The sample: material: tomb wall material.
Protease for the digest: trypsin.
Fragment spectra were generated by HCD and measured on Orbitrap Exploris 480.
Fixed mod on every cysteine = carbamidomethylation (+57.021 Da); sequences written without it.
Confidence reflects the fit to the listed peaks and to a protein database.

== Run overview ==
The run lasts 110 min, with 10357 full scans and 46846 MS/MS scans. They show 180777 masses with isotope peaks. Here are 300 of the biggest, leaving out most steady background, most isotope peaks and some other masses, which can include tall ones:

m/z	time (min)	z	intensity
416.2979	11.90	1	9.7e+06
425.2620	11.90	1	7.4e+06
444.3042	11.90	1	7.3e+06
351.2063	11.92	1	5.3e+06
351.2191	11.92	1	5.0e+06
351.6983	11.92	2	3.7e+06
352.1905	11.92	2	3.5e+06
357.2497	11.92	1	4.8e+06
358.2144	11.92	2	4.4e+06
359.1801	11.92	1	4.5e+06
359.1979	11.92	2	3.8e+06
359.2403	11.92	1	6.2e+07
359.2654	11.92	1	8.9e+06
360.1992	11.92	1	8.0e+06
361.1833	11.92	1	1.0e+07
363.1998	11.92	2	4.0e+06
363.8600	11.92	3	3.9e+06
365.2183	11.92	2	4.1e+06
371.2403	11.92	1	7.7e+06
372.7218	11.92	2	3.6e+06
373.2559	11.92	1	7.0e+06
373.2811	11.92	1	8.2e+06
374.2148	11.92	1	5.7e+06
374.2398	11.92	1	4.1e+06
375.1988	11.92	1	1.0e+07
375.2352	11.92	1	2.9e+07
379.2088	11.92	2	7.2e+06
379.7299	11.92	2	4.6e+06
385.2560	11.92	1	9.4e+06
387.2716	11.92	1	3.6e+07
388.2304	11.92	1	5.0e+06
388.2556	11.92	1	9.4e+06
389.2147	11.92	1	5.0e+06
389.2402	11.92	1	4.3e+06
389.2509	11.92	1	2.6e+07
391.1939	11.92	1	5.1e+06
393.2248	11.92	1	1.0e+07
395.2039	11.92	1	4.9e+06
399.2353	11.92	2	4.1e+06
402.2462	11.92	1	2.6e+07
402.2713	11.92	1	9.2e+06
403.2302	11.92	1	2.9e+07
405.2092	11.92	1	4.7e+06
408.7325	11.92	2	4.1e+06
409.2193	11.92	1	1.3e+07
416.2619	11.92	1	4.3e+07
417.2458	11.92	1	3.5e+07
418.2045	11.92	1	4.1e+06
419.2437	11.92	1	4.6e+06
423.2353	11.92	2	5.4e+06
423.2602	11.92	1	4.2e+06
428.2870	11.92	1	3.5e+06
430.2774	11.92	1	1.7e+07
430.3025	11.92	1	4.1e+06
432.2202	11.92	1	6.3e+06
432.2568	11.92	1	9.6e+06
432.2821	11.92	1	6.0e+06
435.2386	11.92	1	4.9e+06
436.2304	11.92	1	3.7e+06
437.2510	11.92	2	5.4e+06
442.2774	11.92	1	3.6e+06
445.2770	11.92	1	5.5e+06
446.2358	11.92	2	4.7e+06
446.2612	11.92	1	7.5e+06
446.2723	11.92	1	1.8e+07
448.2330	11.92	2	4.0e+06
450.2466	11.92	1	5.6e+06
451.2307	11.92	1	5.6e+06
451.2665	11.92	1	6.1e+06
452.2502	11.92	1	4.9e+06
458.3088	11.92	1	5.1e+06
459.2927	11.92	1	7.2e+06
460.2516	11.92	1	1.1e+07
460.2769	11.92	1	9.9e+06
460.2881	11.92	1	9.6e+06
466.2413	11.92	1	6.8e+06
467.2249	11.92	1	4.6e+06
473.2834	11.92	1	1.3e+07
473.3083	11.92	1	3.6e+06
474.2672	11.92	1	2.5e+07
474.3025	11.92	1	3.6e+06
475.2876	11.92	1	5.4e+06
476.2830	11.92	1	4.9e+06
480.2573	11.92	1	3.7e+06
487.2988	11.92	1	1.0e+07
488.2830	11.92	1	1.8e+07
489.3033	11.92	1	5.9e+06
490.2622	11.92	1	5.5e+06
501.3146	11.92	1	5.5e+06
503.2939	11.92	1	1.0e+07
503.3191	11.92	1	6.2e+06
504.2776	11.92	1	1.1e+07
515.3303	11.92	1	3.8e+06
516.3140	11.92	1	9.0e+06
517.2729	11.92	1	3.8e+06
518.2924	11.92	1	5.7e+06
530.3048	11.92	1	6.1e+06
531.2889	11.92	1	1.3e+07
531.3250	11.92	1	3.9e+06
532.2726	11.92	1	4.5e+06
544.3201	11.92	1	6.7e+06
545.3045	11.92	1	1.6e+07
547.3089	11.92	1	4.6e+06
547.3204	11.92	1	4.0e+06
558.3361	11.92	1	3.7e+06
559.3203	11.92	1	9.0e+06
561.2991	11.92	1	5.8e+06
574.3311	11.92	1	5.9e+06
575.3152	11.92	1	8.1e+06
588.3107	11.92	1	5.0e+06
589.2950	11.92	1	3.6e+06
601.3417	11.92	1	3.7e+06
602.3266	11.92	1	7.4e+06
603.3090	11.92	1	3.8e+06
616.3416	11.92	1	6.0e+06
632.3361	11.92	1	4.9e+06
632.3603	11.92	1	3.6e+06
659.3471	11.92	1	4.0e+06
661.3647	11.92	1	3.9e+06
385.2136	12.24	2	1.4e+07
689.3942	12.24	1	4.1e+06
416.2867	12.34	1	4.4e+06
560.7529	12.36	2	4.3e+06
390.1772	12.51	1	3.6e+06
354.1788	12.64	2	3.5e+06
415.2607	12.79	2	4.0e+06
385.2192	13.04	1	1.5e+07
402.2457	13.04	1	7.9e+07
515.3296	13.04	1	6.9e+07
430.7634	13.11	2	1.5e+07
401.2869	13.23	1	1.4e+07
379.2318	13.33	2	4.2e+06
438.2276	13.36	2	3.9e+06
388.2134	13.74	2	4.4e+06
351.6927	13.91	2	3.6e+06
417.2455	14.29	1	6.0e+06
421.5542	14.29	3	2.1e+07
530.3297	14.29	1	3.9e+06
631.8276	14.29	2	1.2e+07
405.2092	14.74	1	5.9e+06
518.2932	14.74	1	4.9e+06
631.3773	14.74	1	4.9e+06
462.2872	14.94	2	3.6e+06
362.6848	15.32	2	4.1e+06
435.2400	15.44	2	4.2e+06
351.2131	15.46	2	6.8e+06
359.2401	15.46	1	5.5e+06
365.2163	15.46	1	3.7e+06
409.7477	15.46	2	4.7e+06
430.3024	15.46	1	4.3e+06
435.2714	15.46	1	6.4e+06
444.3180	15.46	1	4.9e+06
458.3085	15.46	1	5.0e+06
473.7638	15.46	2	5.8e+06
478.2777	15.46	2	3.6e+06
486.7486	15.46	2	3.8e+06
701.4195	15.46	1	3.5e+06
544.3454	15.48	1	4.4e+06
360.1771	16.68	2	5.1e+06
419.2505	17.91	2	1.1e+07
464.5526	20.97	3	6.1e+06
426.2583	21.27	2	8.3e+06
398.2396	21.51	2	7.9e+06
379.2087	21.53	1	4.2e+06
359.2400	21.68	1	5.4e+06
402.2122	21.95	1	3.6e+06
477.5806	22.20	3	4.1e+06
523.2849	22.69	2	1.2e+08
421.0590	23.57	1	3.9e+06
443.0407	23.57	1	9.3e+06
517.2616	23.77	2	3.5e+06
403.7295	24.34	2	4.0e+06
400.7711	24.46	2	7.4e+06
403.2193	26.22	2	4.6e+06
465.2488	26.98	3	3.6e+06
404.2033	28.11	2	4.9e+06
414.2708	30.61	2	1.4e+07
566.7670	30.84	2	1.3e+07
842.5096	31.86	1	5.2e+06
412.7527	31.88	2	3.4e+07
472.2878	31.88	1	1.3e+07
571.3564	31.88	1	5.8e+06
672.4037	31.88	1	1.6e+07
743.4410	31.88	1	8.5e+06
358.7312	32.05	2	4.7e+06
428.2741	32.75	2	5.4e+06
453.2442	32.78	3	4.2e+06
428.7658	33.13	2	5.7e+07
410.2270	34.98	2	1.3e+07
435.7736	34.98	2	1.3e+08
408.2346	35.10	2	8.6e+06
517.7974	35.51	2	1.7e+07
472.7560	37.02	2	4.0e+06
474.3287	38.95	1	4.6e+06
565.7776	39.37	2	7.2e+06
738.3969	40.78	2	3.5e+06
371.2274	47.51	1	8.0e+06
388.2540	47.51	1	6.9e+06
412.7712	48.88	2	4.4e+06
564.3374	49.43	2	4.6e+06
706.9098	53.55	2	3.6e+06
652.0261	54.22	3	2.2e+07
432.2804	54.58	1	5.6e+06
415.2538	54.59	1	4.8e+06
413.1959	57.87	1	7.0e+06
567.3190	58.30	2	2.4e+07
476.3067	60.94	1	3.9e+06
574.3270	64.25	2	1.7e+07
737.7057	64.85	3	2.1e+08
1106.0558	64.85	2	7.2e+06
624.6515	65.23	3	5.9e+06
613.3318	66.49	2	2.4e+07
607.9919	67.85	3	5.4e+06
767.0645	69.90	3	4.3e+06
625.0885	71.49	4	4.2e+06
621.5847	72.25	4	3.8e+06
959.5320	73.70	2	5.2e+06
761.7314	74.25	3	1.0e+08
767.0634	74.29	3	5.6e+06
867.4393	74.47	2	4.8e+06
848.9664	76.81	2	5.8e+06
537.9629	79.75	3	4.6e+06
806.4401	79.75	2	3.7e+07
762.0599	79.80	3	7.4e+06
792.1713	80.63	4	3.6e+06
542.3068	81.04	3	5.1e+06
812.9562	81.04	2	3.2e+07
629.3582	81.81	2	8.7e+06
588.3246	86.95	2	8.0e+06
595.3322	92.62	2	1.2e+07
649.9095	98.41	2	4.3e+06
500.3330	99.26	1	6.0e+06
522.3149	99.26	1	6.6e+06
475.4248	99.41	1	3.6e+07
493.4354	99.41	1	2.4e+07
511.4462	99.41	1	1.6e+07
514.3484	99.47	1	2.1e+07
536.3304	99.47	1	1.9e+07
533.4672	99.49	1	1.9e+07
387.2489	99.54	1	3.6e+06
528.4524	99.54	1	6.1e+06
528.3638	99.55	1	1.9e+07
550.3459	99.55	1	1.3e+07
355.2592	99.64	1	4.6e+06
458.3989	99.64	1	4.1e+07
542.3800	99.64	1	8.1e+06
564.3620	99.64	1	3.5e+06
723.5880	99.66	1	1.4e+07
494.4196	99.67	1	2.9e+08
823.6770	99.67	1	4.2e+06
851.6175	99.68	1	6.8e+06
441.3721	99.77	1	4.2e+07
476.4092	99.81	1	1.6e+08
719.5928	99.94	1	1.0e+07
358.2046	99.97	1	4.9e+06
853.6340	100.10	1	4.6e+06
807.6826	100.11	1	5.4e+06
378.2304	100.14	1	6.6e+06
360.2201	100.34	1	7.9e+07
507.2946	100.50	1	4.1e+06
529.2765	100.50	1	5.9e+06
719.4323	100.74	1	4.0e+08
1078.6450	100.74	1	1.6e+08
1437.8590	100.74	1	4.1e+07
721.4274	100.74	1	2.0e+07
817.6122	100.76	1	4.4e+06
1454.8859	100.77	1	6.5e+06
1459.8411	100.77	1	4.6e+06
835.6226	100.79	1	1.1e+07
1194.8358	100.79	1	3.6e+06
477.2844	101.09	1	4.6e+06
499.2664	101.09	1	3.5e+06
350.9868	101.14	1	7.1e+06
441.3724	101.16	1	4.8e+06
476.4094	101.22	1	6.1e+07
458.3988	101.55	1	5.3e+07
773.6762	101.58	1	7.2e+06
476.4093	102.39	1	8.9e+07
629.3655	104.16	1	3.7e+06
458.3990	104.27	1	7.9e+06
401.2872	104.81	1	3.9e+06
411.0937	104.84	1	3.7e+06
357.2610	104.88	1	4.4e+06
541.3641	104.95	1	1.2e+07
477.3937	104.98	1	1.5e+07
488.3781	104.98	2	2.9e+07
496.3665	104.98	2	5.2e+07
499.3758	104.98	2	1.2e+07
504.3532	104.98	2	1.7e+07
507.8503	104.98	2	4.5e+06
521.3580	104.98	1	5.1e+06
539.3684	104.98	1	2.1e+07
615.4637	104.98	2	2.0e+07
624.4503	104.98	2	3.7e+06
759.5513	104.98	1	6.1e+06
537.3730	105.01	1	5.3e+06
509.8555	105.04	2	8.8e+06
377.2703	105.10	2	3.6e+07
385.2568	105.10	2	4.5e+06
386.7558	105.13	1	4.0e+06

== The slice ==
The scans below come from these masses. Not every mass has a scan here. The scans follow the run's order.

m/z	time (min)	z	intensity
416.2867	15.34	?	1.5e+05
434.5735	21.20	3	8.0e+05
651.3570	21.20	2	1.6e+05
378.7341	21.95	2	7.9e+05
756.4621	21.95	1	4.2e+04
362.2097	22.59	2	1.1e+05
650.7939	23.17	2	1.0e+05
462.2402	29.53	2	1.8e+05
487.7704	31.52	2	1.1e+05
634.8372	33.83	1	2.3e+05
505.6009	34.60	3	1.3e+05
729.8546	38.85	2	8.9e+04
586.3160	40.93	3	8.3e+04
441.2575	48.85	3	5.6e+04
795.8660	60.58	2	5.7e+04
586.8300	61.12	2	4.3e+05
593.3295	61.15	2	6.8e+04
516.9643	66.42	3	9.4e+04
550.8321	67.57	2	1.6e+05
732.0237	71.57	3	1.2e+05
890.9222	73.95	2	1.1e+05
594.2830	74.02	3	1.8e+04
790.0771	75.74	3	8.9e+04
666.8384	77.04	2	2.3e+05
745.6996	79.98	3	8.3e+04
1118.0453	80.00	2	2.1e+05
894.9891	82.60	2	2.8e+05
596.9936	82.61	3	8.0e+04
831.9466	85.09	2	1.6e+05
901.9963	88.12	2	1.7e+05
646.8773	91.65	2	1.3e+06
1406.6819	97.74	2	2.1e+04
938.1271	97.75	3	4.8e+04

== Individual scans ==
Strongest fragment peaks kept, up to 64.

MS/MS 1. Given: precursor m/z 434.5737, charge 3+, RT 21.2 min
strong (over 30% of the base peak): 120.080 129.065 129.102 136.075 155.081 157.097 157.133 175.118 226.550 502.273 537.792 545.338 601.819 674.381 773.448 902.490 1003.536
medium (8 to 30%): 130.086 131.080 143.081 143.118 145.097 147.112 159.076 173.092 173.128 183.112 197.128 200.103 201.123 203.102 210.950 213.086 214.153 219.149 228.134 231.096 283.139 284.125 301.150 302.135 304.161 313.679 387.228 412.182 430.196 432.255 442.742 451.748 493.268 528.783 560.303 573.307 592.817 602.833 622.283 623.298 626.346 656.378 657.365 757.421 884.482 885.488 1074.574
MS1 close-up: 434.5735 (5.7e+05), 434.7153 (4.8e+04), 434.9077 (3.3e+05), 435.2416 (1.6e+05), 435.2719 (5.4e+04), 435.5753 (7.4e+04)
Best hit: VGAATEVELKER (99%)
Fragment ions: 674.381 = y5; 129.102 = a2; 773.448 = y6; 175.118 = y1; 902.490 = y7; 157.097 = b2; 502.273 = y8++; 1003.536 = y8; 129.065 = GA internal; 601.819 = y11++; 545.338 = y4; 537.792 = y9++; 155.081 = AT-H2O internal; 200.103 = GAA internal; 173.092 = AT internal; 387.228 = y6++; 231.096 = TE internal; 432.255 = y3; 528.783 = y9-H2O++; 143.081 = AA internal; 304.161 = y2; 203.102 = TE-CO internal; 145.097 = AT-CO internal; 592.817 = y11-H2O++; 228.134 = b3; 301.150 = GAAT internal; 451.748 = y7++; 885.488 = y7-H2O 13C; 442.742 = y7-H2O++; 284.125 = ATE-H2O internal; 1074.574 = y9; 884.482 = y7-H2O; 573.307 = y10++; 493.268 = y8-H2O++; 213.086 = TE-H2O internal; 302.135 = ATE internal

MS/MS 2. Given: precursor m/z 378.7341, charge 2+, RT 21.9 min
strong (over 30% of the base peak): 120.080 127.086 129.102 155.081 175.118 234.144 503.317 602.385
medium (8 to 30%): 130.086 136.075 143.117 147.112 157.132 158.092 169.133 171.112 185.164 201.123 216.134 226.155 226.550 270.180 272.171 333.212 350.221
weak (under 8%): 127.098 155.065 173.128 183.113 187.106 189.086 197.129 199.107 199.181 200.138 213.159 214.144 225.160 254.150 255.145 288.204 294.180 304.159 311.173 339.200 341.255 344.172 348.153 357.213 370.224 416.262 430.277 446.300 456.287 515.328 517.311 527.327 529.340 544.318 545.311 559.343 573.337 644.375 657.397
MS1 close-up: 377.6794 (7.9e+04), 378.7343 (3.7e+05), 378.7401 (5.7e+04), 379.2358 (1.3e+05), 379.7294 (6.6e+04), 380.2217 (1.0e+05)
Best hit: GPVGLVSK (99%)
Fragment ions: 155.081 = b2; 127.086 = a2; 503.317 = y5; 234.144 = y2; 129.102 = y1-H2O; 602.385 = y6; 270.180 = VGL internal; 147.112 = y1; 350.221 = y7++; 143.117 = GL-CO internal; 333.212 = y3; 130.086 = y1-NH3; 171.112 = GL internal; 169.133 = PV-CO internal; 185.164 = LV-CO internal; 216.134 = y2-H2O; 226.155 = a3; 254.150 = b3; 197.129 = PV internal; 446.300 = y4; 357.213 = GLVS internal; 187.106 = VS internal; 213.159 = LV internal; 311.173 = b4

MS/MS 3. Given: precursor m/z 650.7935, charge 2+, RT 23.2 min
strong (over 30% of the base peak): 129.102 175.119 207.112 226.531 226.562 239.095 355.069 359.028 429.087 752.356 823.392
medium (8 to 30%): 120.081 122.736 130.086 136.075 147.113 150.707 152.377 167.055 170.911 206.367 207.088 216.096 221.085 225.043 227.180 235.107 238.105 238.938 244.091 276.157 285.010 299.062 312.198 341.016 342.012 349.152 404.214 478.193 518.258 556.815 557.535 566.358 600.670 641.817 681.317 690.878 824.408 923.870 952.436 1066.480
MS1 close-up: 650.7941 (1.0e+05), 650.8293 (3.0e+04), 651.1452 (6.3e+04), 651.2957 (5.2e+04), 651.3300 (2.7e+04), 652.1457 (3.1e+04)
Best hit: SFNEAAYNGAEK (99%)
Fragment ions: 207.112 = a2; 752.356 = y7; 129.102 = y1-H2O; 823.392 = y8; 681.317 = y6; 147.113 = y1; 120.081 = immonium F; 952.436 = y9; 518.258 = y5; 136.075 = immonium Y; 1066.480 = y10; 404.214 = y4; 130.086 = y1-NH3; 478.193 = b4; 235.107 = b2; 349.152 = b3; 276.157 = y2

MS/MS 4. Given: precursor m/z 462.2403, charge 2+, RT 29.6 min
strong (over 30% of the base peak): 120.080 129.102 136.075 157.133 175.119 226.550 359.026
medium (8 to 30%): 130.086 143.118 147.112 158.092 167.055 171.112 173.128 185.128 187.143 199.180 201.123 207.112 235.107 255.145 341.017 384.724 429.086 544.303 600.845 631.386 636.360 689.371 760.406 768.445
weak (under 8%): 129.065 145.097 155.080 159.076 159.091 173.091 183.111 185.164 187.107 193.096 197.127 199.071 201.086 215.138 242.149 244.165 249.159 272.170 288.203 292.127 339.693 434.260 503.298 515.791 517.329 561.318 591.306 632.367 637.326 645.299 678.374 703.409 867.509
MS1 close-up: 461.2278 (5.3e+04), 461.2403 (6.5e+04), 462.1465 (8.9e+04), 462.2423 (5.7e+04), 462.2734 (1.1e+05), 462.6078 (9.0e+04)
Best hit: YAGAAAFPR (99%)
Fragment ions: 136.075 = immonium Y; 175.119 = y1; 120.080 = immonium F; 207.112 = a2; 689.371 = y7; 255.145 = y2-NH3; 235.107 = b2; 760.406 = y8; 158.092 = y1-NH3; 272.170 = y2; 292.127 = b3; 561.318 = y5

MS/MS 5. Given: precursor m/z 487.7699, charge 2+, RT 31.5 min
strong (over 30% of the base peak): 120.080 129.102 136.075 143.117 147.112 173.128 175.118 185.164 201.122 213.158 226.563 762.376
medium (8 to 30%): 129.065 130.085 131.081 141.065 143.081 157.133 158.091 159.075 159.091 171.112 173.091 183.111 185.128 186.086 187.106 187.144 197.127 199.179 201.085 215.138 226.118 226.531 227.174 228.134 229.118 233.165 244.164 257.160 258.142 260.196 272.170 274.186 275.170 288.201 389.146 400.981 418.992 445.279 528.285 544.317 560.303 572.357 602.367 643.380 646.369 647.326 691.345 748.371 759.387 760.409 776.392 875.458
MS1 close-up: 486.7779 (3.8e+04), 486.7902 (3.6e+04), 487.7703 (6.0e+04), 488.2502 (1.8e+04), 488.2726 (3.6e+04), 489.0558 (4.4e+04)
Best hit: VLAMDAVQK (99%)
Fragment ions: 129.102 = y1-H2O; 185.164 = a2; 762.376 = y7; 213.158 = b2; 147.112 = y1; 130.085 = y1-NH3; 275.170 = y2; 875.458 = y8; 691.345 = y6; 389.146 = AMDA internal; 258.142 = y2-NH3; 257.160 = y2-H2O; 560.303 = y5; 445.279 = y4

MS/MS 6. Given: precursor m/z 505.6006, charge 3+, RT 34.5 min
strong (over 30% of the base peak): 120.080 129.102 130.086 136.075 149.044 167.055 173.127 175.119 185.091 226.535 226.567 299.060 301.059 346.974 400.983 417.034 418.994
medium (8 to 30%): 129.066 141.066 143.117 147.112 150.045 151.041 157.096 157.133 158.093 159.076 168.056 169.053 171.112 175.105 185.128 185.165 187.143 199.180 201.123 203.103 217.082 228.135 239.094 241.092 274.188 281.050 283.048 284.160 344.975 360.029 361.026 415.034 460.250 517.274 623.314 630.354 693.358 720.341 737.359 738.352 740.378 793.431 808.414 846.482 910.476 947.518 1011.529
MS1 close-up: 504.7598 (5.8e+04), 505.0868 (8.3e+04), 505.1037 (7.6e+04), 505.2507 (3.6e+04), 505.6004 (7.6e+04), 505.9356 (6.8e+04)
Best hit: TTTTVTGIE(me)M(ox)FRK (20%); alternatively TTTTVTGIEM(ox)FR(me)K (15%)
Fragment ions, taking the likeliest candidate: 120.080 = immonium F; 130.086 = y1-NH3; 129.102 = y1-H2O; 185.091 = b2-H2O; 147.112 = y1; 203.103 = b2; 175.105 = a2; 1011.529 = y8; 740.378 = y5; 910.476 = y7; 846.482 = y7-CH4SO

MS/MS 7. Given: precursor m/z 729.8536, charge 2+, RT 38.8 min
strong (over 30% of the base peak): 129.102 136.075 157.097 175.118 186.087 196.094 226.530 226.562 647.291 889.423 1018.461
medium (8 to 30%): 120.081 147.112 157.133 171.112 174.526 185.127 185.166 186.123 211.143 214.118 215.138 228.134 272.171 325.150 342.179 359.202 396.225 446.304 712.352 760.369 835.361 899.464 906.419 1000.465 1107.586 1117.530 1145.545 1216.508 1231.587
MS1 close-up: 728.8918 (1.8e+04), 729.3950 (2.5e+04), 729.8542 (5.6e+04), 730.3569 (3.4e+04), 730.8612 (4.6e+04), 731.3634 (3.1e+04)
Best hit: GVANVEEICGASPR (99%)
Fragment ions: 1018.461 = y9; 175.118 = y1; 129.102 = a2; 889.423 = y8; 647.291 = y6; 186.087 = AN internal; 157.097 = b2; 1117.530 = y10; 272.171 = y2; 228.134 = b3; 760.369 = y7; 359.202 = y3; 1000.465 = y9-H2O; 214.118 = NV internal; 1231.587 = y11; 186.123 = NV-CO internal; 325.150 = b4-NH3; 342.179 = b4; 171.112 = VA internal

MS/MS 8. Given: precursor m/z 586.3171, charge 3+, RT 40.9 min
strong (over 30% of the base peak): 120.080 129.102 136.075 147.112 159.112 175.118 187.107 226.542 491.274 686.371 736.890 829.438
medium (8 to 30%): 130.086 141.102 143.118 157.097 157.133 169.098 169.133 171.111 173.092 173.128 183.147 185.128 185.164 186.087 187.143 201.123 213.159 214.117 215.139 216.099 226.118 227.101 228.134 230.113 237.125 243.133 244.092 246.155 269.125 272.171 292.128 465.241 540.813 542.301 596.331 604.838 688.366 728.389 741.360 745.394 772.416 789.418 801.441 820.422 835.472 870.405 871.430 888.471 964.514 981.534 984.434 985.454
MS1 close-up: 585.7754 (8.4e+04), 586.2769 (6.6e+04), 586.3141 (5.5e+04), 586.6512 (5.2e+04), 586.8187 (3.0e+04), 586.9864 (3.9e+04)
Best hit: VGGATYQVPVEVRPER (99%)
Fragment ions: 129.102 = a2; 175.118 = y1; 136.075 = immonium Y; 491.274 = y8++; 829.438 = y15++; 736.890 = y12++; 686.371 = y11++; 214.117 = b3; 604.838 = y10++; 157.097 = b2; 596.331 = y10-NH3++; 540.813 = y9++; 964.514 = y8-NH3; 186.087 = GGA internal; 230.113 = GAT internal; 772.416 = y13++; 820.422 = y15-H2O++; 981.534 = y8; 728.389 = y12-NH3++

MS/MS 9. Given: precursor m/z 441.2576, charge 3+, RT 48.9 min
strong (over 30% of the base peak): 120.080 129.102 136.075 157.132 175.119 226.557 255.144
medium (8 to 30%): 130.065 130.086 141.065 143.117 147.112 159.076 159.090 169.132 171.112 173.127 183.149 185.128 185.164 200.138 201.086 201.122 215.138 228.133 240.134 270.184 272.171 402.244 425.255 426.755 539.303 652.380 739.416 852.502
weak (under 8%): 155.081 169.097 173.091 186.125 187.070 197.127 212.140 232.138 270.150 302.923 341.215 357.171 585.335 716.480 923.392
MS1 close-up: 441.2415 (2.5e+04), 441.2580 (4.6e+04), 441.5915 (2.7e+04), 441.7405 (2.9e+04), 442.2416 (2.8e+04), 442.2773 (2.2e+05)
Best hit: LAEGVLSLHAVGR (99%)
Fragment ions: 175.119 = y1; 157.132 = a2; 185.128 = b2; 739.416 = y7; 852.502 = y8; 402.244 = y4; 539.303 = y5; 426.755 = y8++; 652.380 = y6; 228.133 = AVG internal; 232.138 = y2

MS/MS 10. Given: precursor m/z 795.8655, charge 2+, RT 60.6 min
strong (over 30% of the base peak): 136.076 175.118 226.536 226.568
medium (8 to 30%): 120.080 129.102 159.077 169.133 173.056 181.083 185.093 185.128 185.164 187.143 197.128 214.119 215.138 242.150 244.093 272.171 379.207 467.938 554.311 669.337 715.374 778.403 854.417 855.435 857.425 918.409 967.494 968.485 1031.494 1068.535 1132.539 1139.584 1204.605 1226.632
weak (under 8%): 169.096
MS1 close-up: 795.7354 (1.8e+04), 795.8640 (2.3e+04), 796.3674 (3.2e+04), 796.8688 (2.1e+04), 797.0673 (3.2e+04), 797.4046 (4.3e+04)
Best hit: DGAGSATLSMAYAGYR (90%)
Fragment ions: 175.118 = y1; 136.076 = immonium Y; 244.093 = b3; 918.409 = y8; 1132.539 = y10; 173.056 = b2; 1031.494 = y9

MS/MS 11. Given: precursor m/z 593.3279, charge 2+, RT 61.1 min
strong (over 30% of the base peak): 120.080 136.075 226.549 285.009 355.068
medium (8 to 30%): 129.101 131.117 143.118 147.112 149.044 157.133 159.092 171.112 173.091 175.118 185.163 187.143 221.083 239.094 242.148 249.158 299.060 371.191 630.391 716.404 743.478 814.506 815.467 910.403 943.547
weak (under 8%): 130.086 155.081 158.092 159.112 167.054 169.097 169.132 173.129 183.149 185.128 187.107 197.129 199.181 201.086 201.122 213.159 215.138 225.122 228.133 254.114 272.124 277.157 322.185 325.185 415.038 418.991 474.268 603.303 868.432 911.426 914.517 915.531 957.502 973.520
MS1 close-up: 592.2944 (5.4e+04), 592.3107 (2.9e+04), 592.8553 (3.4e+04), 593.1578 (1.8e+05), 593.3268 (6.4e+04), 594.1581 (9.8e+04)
Best hit: EAAVVLEELGR (90%)
Fragment ions: 175.118 = y1; 815.467 = y7; 716.404 = y6; 371.191 = b4; 173.091 = a2; 272.124 = b3; 158.092 = y1-NH3; 201.086 = b2; 603.303 = y5; 914.517 = y8; 474.268 = y4; 254.114 = b3-H2O

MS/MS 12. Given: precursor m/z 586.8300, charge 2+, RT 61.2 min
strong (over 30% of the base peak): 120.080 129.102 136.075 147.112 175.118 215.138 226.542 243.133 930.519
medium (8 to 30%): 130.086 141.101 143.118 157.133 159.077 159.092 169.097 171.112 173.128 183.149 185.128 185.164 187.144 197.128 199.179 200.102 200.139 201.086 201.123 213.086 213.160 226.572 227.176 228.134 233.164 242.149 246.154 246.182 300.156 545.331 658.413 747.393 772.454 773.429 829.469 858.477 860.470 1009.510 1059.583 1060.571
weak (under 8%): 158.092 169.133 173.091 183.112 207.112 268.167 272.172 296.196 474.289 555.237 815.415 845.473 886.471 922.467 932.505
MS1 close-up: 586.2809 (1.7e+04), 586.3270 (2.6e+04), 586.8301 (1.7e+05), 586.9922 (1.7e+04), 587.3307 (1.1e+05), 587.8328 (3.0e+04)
Best hit: IETGNLADLVK (99%)
Fragment ions: 215.138 = a2; 930.519 = y9; 129.102 = y1-H2O; 243.133 = b2; 147.112 = y1; 1059.583 = y10; 545.331 = y5; 829.469 = y8; 130.086 = y1-NH3; 300.156 = LAD internal; 246.182 = y2; 772.454 = y7; 658.413 = y6; 1009.510 = b10-NH3; 474.289 = y4

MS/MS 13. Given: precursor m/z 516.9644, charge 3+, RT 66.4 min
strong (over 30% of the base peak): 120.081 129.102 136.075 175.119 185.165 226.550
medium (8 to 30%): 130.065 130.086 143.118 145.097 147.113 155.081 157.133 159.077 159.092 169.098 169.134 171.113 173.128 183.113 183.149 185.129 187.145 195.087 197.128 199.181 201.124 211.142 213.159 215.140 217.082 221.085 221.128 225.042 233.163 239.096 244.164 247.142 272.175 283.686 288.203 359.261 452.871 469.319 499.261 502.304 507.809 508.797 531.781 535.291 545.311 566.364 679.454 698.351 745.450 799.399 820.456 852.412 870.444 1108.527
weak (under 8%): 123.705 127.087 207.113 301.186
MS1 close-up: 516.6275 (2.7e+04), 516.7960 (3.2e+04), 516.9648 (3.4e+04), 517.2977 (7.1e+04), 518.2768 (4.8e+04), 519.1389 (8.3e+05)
Best hit: AKVGLPLATYFSGPK (99%)
Fragment ions: 120.081 = immonium F; 129.102 = y1-H2O; 136.075 = immonium Y; 799.399 = y7; 698.351 = y6; 535.291 = y5; 147.113 = y1; 870.444 = y8; 130.086 = y1-NH3; 852.412 = y8-H2O; 283.686 = b6++; 183.113 = b2-NH3; 469.319 = b5; 507.809 = b10++; 531.781 = y10-H2O++; 244.164 = y2; 679.454 = b7; 566.364 = b6; 301.186 = y3

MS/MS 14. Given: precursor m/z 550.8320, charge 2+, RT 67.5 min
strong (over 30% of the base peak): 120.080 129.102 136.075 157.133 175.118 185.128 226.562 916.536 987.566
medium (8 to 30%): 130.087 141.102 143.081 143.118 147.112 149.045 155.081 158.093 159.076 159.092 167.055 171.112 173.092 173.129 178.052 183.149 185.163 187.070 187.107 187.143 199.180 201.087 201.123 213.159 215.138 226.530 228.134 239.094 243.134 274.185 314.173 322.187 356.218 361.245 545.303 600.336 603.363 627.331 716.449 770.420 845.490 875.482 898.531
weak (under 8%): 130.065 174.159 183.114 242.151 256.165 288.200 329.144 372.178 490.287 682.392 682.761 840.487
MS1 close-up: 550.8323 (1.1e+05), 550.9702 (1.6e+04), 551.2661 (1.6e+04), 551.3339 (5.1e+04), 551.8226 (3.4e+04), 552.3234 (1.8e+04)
Best hit: IAAELLELTK (99%)
Fragment ions: 157.133 = a2; 185.128 = b2; 129.102 = y1-H2O; 916.536 = y8; 987.566 = y9; 147.112 = y1; 716.449 = y6; 603.363 = y5; 845.490 = y7; 356.218 = ELL internal; 130.087 = y1-NH3; 314.173 = AEL internal; 361.245 = y3; 898.531 = y8-H2O; 256.165 = b3; 490.287 = y4

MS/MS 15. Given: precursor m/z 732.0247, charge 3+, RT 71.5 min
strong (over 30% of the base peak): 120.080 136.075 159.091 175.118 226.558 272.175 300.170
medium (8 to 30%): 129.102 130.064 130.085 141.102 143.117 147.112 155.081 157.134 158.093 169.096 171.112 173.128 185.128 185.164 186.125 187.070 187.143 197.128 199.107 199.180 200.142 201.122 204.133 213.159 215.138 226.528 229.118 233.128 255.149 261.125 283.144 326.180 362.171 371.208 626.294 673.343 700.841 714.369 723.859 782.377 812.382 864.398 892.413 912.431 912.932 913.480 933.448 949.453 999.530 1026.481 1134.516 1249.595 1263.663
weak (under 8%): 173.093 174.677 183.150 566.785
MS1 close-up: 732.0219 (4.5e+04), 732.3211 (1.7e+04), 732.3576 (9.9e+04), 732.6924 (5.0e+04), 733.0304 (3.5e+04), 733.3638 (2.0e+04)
Best hit: WLAPYTGSALGQHWMYQGK (99%)
Fragment ions: 272.175 = a2; 300.170 = b2; 159.091 = immonium W; 136.075 = immonium Y; 129.102 = y1-H2O; 912.932 = y16++ 13C; 204.133 = y2; 147.112 = y1; 1134.516 = y9; 912.431 = y16++; 949.453 = y7; 812.382 = y6; 782.377 = y14++; 371.208 = b3; 714.369 = b6-H2O; 130.085 = y1-NH3; 362.171 = PYT internal; 186.125 = y2-H2O; 626.294 = y5

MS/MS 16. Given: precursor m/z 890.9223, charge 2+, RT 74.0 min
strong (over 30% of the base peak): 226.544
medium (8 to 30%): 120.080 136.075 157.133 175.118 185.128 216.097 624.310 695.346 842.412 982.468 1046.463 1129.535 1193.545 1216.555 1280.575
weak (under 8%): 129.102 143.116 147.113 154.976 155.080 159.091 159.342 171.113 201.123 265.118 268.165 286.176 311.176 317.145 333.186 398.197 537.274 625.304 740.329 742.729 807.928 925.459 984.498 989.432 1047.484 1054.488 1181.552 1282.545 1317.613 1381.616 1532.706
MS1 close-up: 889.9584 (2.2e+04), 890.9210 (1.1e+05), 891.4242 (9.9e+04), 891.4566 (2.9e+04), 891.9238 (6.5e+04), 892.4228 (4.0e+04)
Best hit: ALTNTSFGM(ox)FASGFGTR (99%)
Fragment ions: 982.468 = y10-CH4SO; 1046.463 = y10; 157.133 = a2; 175.118 = y1; 624.310 = y6; 842.412 = y8; 1193.545 = y11; 1280.575 = y12; 216.097 = ASG internal; 1129.535 = y11-CH4SO; 695.346 = y7; 185.128 = b2; 120.080 = immonium F; 333.186 = y3; 537.274 = y5; 1317.613 = y13-CH4SO; 1381.616 = y13; 989.432 = y9; 268.165 = b3-H2O; 1532.706 = y15-CH4SO; 286.176 = b3; 317.145 = TNT internal

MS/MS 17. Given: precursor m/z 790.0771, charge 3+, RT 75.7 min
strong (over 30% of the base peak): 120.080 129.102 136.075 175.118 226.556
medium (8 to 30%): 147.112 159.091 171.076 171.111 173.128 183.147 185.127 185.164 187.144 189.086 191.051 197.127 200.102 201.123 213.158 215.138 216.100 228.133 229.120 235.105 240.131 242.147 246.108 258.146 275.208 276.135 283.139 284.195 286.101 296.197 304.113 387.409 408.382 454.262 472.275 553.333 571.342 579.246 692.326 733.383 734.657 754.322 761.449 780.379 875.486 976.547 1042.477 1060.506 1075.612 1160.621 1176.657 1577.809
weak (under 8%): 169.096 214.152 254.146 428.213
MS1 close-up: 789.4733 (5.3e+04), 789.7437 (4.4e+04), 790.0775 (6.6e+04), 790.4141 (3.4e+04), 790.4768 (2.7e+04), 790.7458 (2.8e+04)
Best hit: TSDFQIVGDDLTVTNPEFIKK at M+1 (99%)
Fragment ions: 120.080 = immonium F; 129.102 = y1-H2O; 976.547 = y8; 304.113 = b3; 761.449 = y6; 1176.657 = y10; 147.112 = y1; 1075.612 = y9; 692.326 = b6; 286.101 = b3-H2O; 189.086 = b2; 875.486 = y7; 579.246 = b5; 171.076 = b2-H2O; 275.208 = y2

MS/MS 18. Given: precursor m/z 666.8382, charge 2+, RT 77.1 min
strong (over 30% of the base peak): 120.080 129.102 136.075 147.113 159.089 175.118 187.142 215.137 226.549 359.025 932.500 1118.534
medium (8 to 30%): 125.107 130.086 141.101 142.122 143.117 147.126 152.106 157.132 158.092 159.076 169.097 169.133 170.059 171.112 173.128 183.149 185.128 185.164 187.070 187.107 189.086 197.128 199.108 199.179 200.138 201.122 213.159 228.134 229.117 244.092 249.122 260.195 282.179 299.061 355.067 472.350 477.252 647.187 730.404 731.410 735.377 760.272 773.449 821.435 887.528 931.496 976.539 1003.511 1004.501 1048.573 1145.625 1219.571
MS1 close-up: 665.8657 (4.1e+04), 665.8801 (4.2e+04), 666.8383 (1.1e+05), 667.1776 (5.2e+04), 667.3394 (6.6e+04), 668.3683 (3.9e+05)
Best hit: LTDDDWDLVIK (99%)
Fragment ions: 187.142 = a2; 129.102 = y1-H2O; 147.113 = y1; 215.137 = b2; 159.089 = immonium W; 1118.534 = y9; 1219.571 = y10; 197.128 = b2-H2O; 130.086 = y1-NH3; 472.350 = y4; 1003.511 = y8; 260.195 = y2; 773.449 = y6

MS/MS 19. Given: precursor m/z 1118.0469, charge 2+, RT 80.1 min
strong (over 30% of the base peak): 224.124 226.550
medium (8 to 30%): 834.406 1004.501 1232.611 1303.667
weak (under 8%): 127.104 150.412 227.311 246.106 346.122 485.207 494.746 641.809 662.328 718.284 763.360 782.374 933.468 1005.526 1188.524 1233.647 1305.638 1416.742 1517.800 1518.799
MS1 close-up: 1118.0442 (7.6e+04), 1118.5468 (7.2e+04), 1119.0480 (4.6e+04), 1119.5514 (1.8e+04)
Best hit: SGETEDVTIADLAVATGCGQIK (90%)
Fragment ions: 834.406 = y8; 1303.667 = y13; 1232.611 = y12; 1004.501 = y10; 1518.799 = y15 13C; 1517.800 = y15; 662.328 = y6; 718.284 = b7; 933.468 = y9; 1416.742 = y14; 763.360 = y7; 246.106 = a3; 346.122 = TED internal

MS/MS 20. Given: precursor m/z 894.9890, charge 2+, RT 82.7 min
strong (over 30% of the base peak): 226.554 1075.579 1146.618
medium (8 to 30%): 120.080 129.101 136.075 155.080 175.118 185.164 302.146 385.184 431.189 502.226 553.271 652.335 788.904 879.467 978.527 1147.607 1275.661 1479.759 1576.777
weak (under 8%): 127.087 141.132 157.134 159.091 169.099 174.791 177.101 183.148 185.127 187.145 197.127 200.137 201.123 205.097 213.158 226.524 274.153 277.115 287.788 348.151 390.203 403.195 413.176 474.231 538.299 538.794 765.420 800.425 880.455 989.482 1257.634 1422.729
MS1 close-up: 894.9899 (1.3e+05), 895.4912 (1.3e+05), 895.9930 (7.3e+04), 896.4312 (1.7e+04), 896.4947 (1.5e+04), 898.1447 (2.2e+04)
Best hit: LVPGFEAPVNLVYSQR (99%)
Fragment ions: 1075.579 = y9; 1146.618 = y10; 155.080 = PG internal; 502.226 = PGFEA internal; 1275.661 = y11; 788.904 = y14++; 431.189 = PGFE internal; 302.146 = PGF internal; 120.080 = immonium F; 553.271 = y4; 185.164 = a2; 1479.759 = y13; 136.075 = immonium Y; 879.467 = y7; 175.118 = y1; 652.335 = y5; 978.527 = y8; 765.420 = y6; 348.151 = FEA internal; 205.097 = GF internal; 197.127 = VP internal; 1422.729 = y12; 1257.634 = y11-H2O; 213.158 = b2; 277.115 = FE internal; 538.299 = y9++; 177.101 = GF-CO internal; 390.203 = y3; 127.087 = PG-CO internal

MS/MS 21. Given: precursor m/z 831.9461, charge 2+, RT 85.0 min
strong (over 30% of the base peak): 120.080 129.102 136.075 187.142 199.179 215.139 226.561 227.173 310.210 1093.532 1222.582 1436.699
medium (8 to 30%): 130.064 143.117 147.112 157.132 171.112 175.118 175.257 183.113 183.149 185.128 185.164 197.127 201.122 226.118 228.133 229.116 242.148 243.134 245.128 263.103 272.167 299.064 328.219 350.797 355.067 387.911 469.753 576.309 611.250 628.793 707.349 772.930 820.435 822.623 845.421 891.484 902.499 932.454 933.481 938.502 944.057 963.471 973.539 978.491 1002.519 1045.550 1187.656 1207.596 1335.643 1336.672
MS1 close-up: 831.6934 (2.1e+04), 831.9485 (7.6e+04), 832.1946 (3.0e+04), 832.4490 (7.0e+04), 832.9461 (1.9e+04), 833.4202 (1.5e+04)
Best hit: IITLEDSALMMQAVK (99%)
Fragment ions: 199.179 = a2; 227.173 = b2; 1222.582 = y11; 1093.532 = y10; 129.102 = y1-H2O; 310.210 = b3-H2O; 1436.699 = y13; 328.219 = b3; 147.112 = y1; 576.309 = y5; 707.349 = y6; 978.491 = y9; 891.484 = y8; 820.435 = y7; 938.502 = b9-H2O; 1335.643 = y12

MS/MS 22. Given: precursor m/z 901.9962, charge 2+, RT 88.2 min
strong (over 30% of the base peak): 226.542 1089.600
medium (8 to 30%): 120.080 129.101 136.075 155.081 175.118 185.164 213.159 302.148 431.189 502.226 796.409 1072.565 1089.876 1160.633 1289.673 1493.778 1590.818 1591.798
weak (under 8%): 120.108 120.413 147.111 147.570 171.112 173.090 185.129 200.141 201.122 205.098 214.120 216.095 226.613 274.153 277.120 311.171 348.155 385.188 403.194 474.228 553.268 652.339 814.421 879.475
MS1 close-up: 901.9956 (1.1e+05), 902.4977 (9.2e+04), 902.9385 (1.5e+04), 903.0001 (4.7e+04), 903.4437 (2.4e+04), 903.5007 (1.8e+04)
Best hit: not identified

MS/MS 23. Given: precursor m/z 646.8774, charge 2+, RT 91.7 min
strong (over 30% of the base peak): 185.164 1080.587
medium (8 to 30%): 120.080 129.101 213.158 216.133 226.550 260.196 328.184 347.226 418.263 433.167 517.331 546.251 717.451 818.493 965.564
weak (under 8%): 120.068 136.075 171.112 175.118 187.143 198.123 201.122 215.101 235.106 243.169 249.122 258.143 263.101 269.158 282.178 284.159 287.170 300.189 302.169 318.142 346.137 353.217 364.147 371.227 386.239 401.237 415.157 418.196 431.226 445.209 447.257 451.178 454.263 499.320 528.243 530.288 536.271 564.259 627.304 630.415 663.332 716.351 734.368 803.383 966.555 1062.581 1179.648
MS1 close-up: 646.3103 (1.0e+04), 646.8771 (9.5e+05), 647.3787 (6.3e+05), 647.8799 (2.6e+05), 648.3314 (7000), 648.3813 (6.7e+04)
Best hit: LVDFTSIVASKL (99%)
Fragment ions: 185.164 = a2; 1080.587 = y10; 213.158 = b2; 328.184 = b3; 216.133 = SK internal; 418.263 = y4; 818.493 = y8; 517.331 = y5; 120.080 = immonium F; 717.451 = y7; 260.196 = y2; 347.226 = y3; 965.564 = y9; 663.332 = b6; 235.106 = DF-CO internal; 263.101 = DF internal; 1062.581 = y10-H2O; 364.147 = DFT internal; 287.170 = ASK internal; 1179.648 = y11; 451.178 = DFTS internal; 346.137 = DFT-H2O internal; 630.415 = y6; 201.122 = SI internal; 300.189 = a3; 284.159 = TSI-H2O internal; 401.237 = y4-NH3; 302.169 = TSI internal; 198.123 = SK-H2O internal; 249.122 = FT internal; 371.227 = SIVA internal; 386.239 = VASK internal; 215.101 = VD internal; 171.112 = VA internal; 258.143 = VAS internal; 243.169 = y2-NH3; 269.158 = ASK-H2O internal; 499.320 = y5-H2O

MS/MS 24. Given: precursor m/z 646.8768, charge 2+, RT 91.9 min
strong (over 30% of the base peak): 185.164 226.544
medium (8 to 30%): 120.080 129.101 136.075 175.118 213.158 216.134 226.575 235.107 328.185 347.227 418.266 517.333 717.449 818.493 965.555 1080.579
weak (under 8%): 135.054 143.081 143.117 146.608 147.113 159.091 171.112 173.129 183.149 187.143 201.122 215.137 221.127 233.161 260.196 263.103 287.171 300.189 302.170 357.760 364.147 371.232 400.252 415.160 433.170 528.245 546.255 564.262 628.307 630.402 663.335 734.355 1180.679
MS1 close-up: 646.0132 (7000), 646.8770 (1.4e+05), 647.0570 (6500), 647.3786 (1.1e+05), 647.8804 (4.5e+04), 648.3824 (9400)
Same precursor as scan 23 and at about the same time. Recurring here: scan 23's y2, y3, y4, y5, y7, y8, y9 and y10.
Best hit: LVDFTSIVASKL (99%)
Fragment ions: 185.164 = a2; 213.158 = b2; 1080.579 = y10; 120.080 = immonium F; 328.185 = b3; 517.333 = y5; 818.493 = y8; 216.134 = SK internal; 418.266 = y4; 965.555 = y9; 717.449 = y7; 347.227 = y3; 235.107 = DF-CO internal; 201.122 = SI internal; 663.335 = b6; 260.196 = y2; 302.170 = TSI internal; 143.117 = VA-CO internal; 173.129 = SI-CO internal; 263.103 = DF internal; 171.112 = VA internal; 400.252 = y4-H2O; 364.147 = DFT internal; 287.171 = ASK internal; 300.189 = a3

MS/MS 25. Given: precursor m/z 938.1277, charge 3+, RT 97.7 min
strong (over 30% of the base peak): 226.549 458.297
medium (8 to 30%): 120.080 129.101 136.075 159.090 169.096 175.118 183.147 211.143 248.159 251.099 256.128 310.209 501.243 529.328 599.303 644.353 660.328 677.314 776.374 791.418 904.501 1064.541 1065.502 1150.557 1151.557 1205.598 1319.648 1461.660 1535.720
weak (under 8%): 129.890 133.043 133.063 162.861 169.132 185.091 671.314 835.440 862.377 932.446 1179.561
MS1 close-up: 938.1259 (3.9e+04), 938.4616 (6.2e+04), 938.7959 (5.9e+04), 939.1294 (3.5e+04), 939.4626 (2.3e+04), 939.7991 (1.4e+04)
Best hit: YSTDPIVSSDIVTDPASCIFDAPLTK (99%)
Fragment ions: 458.297 = y4; 1319.648 = y12; 136.075 = immonium Y; 791.418 = y7; 120.080 = immonium F; 776.374 = b7; 529.328 = y5; 660.328 = y12++; 183.147 = PI-CO internal; 129.101 = y1-H2O; 169.096 = PA internal; 1151.557 = y10; 1535.720 = y14; 248.159 = y2; 211.143 = PI internal; 904.501 = y8; 1064.541 = y9; 251.099 = b2; 256.128 = PAS internal; 310.209 = PIV internal; 644.353 = y6; 133.043 = immonium C(cam); 932.446 = precursor-NH3+++

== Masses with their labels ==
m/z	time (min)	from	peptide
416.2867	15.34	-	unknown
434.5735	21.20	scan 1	VGAATEVELKER
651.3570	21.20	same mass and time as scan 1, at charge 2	VGAATEVELKER
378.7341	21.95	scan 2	GPVGLVSK
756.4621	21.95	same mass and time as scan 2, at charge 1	GPVGLVSK
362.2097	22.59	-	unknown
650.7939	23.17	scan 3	SFNEAAYNGAEK
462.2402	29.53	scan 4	YAGAAAFPR
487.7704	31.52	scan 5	VLAMDAVQK
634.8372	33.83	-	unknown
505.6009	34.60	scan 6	TTTTVTGIE(me)M(ox)FRK (only a guess)
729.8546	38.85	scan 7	GVANVEEICGASPR
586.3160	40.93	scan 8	VGGATYQVPVEVRPER
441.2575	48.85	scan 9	LAEGVLSLHAVGR
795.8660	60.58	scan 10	DGAGSATLSMAYAGYR
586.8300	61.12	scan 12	IETGNLADLVK
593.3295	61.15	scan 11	EAAVVLEELGR
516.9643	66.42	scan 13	AKVGLPLATYFSGPK
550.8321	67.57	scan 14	IAAELLELTK
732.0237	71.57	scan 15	WLAPYTGSALGQHWMYQGK
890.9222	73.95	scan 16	ALTNTSFGM(ox)FASGFGTR
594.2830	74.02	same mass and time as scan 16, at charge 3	ALTNTSFGM(ox)FASGFGTR
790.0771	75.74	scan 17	TSDFQIVGDDLTVTNPEFIKK at M+1
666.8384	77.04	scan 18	LTDDDWDLVIK
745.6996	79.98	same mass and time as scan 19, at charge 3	SGETEDVTIADLAVATGCGQIK
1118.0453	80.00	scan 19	SGETEDVTIADLAVATGCGQIK
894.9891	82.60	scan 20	LVPGFEAPVNLVYSQR
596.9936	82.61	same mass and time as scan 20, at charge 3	LVPGFEAPVNLVYSQR
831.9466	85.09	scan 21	IITLEDSALMMQAVK
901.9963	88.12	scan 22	unknown
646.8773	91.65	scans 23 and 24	LVDFTSIVASKL
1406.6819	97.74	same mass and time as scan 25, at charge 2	YSTDPIVSSDIVTDPASCIFDAPLTK
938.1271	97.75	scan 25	YSTDPIVSSDIVTDPASCIFDAPLTK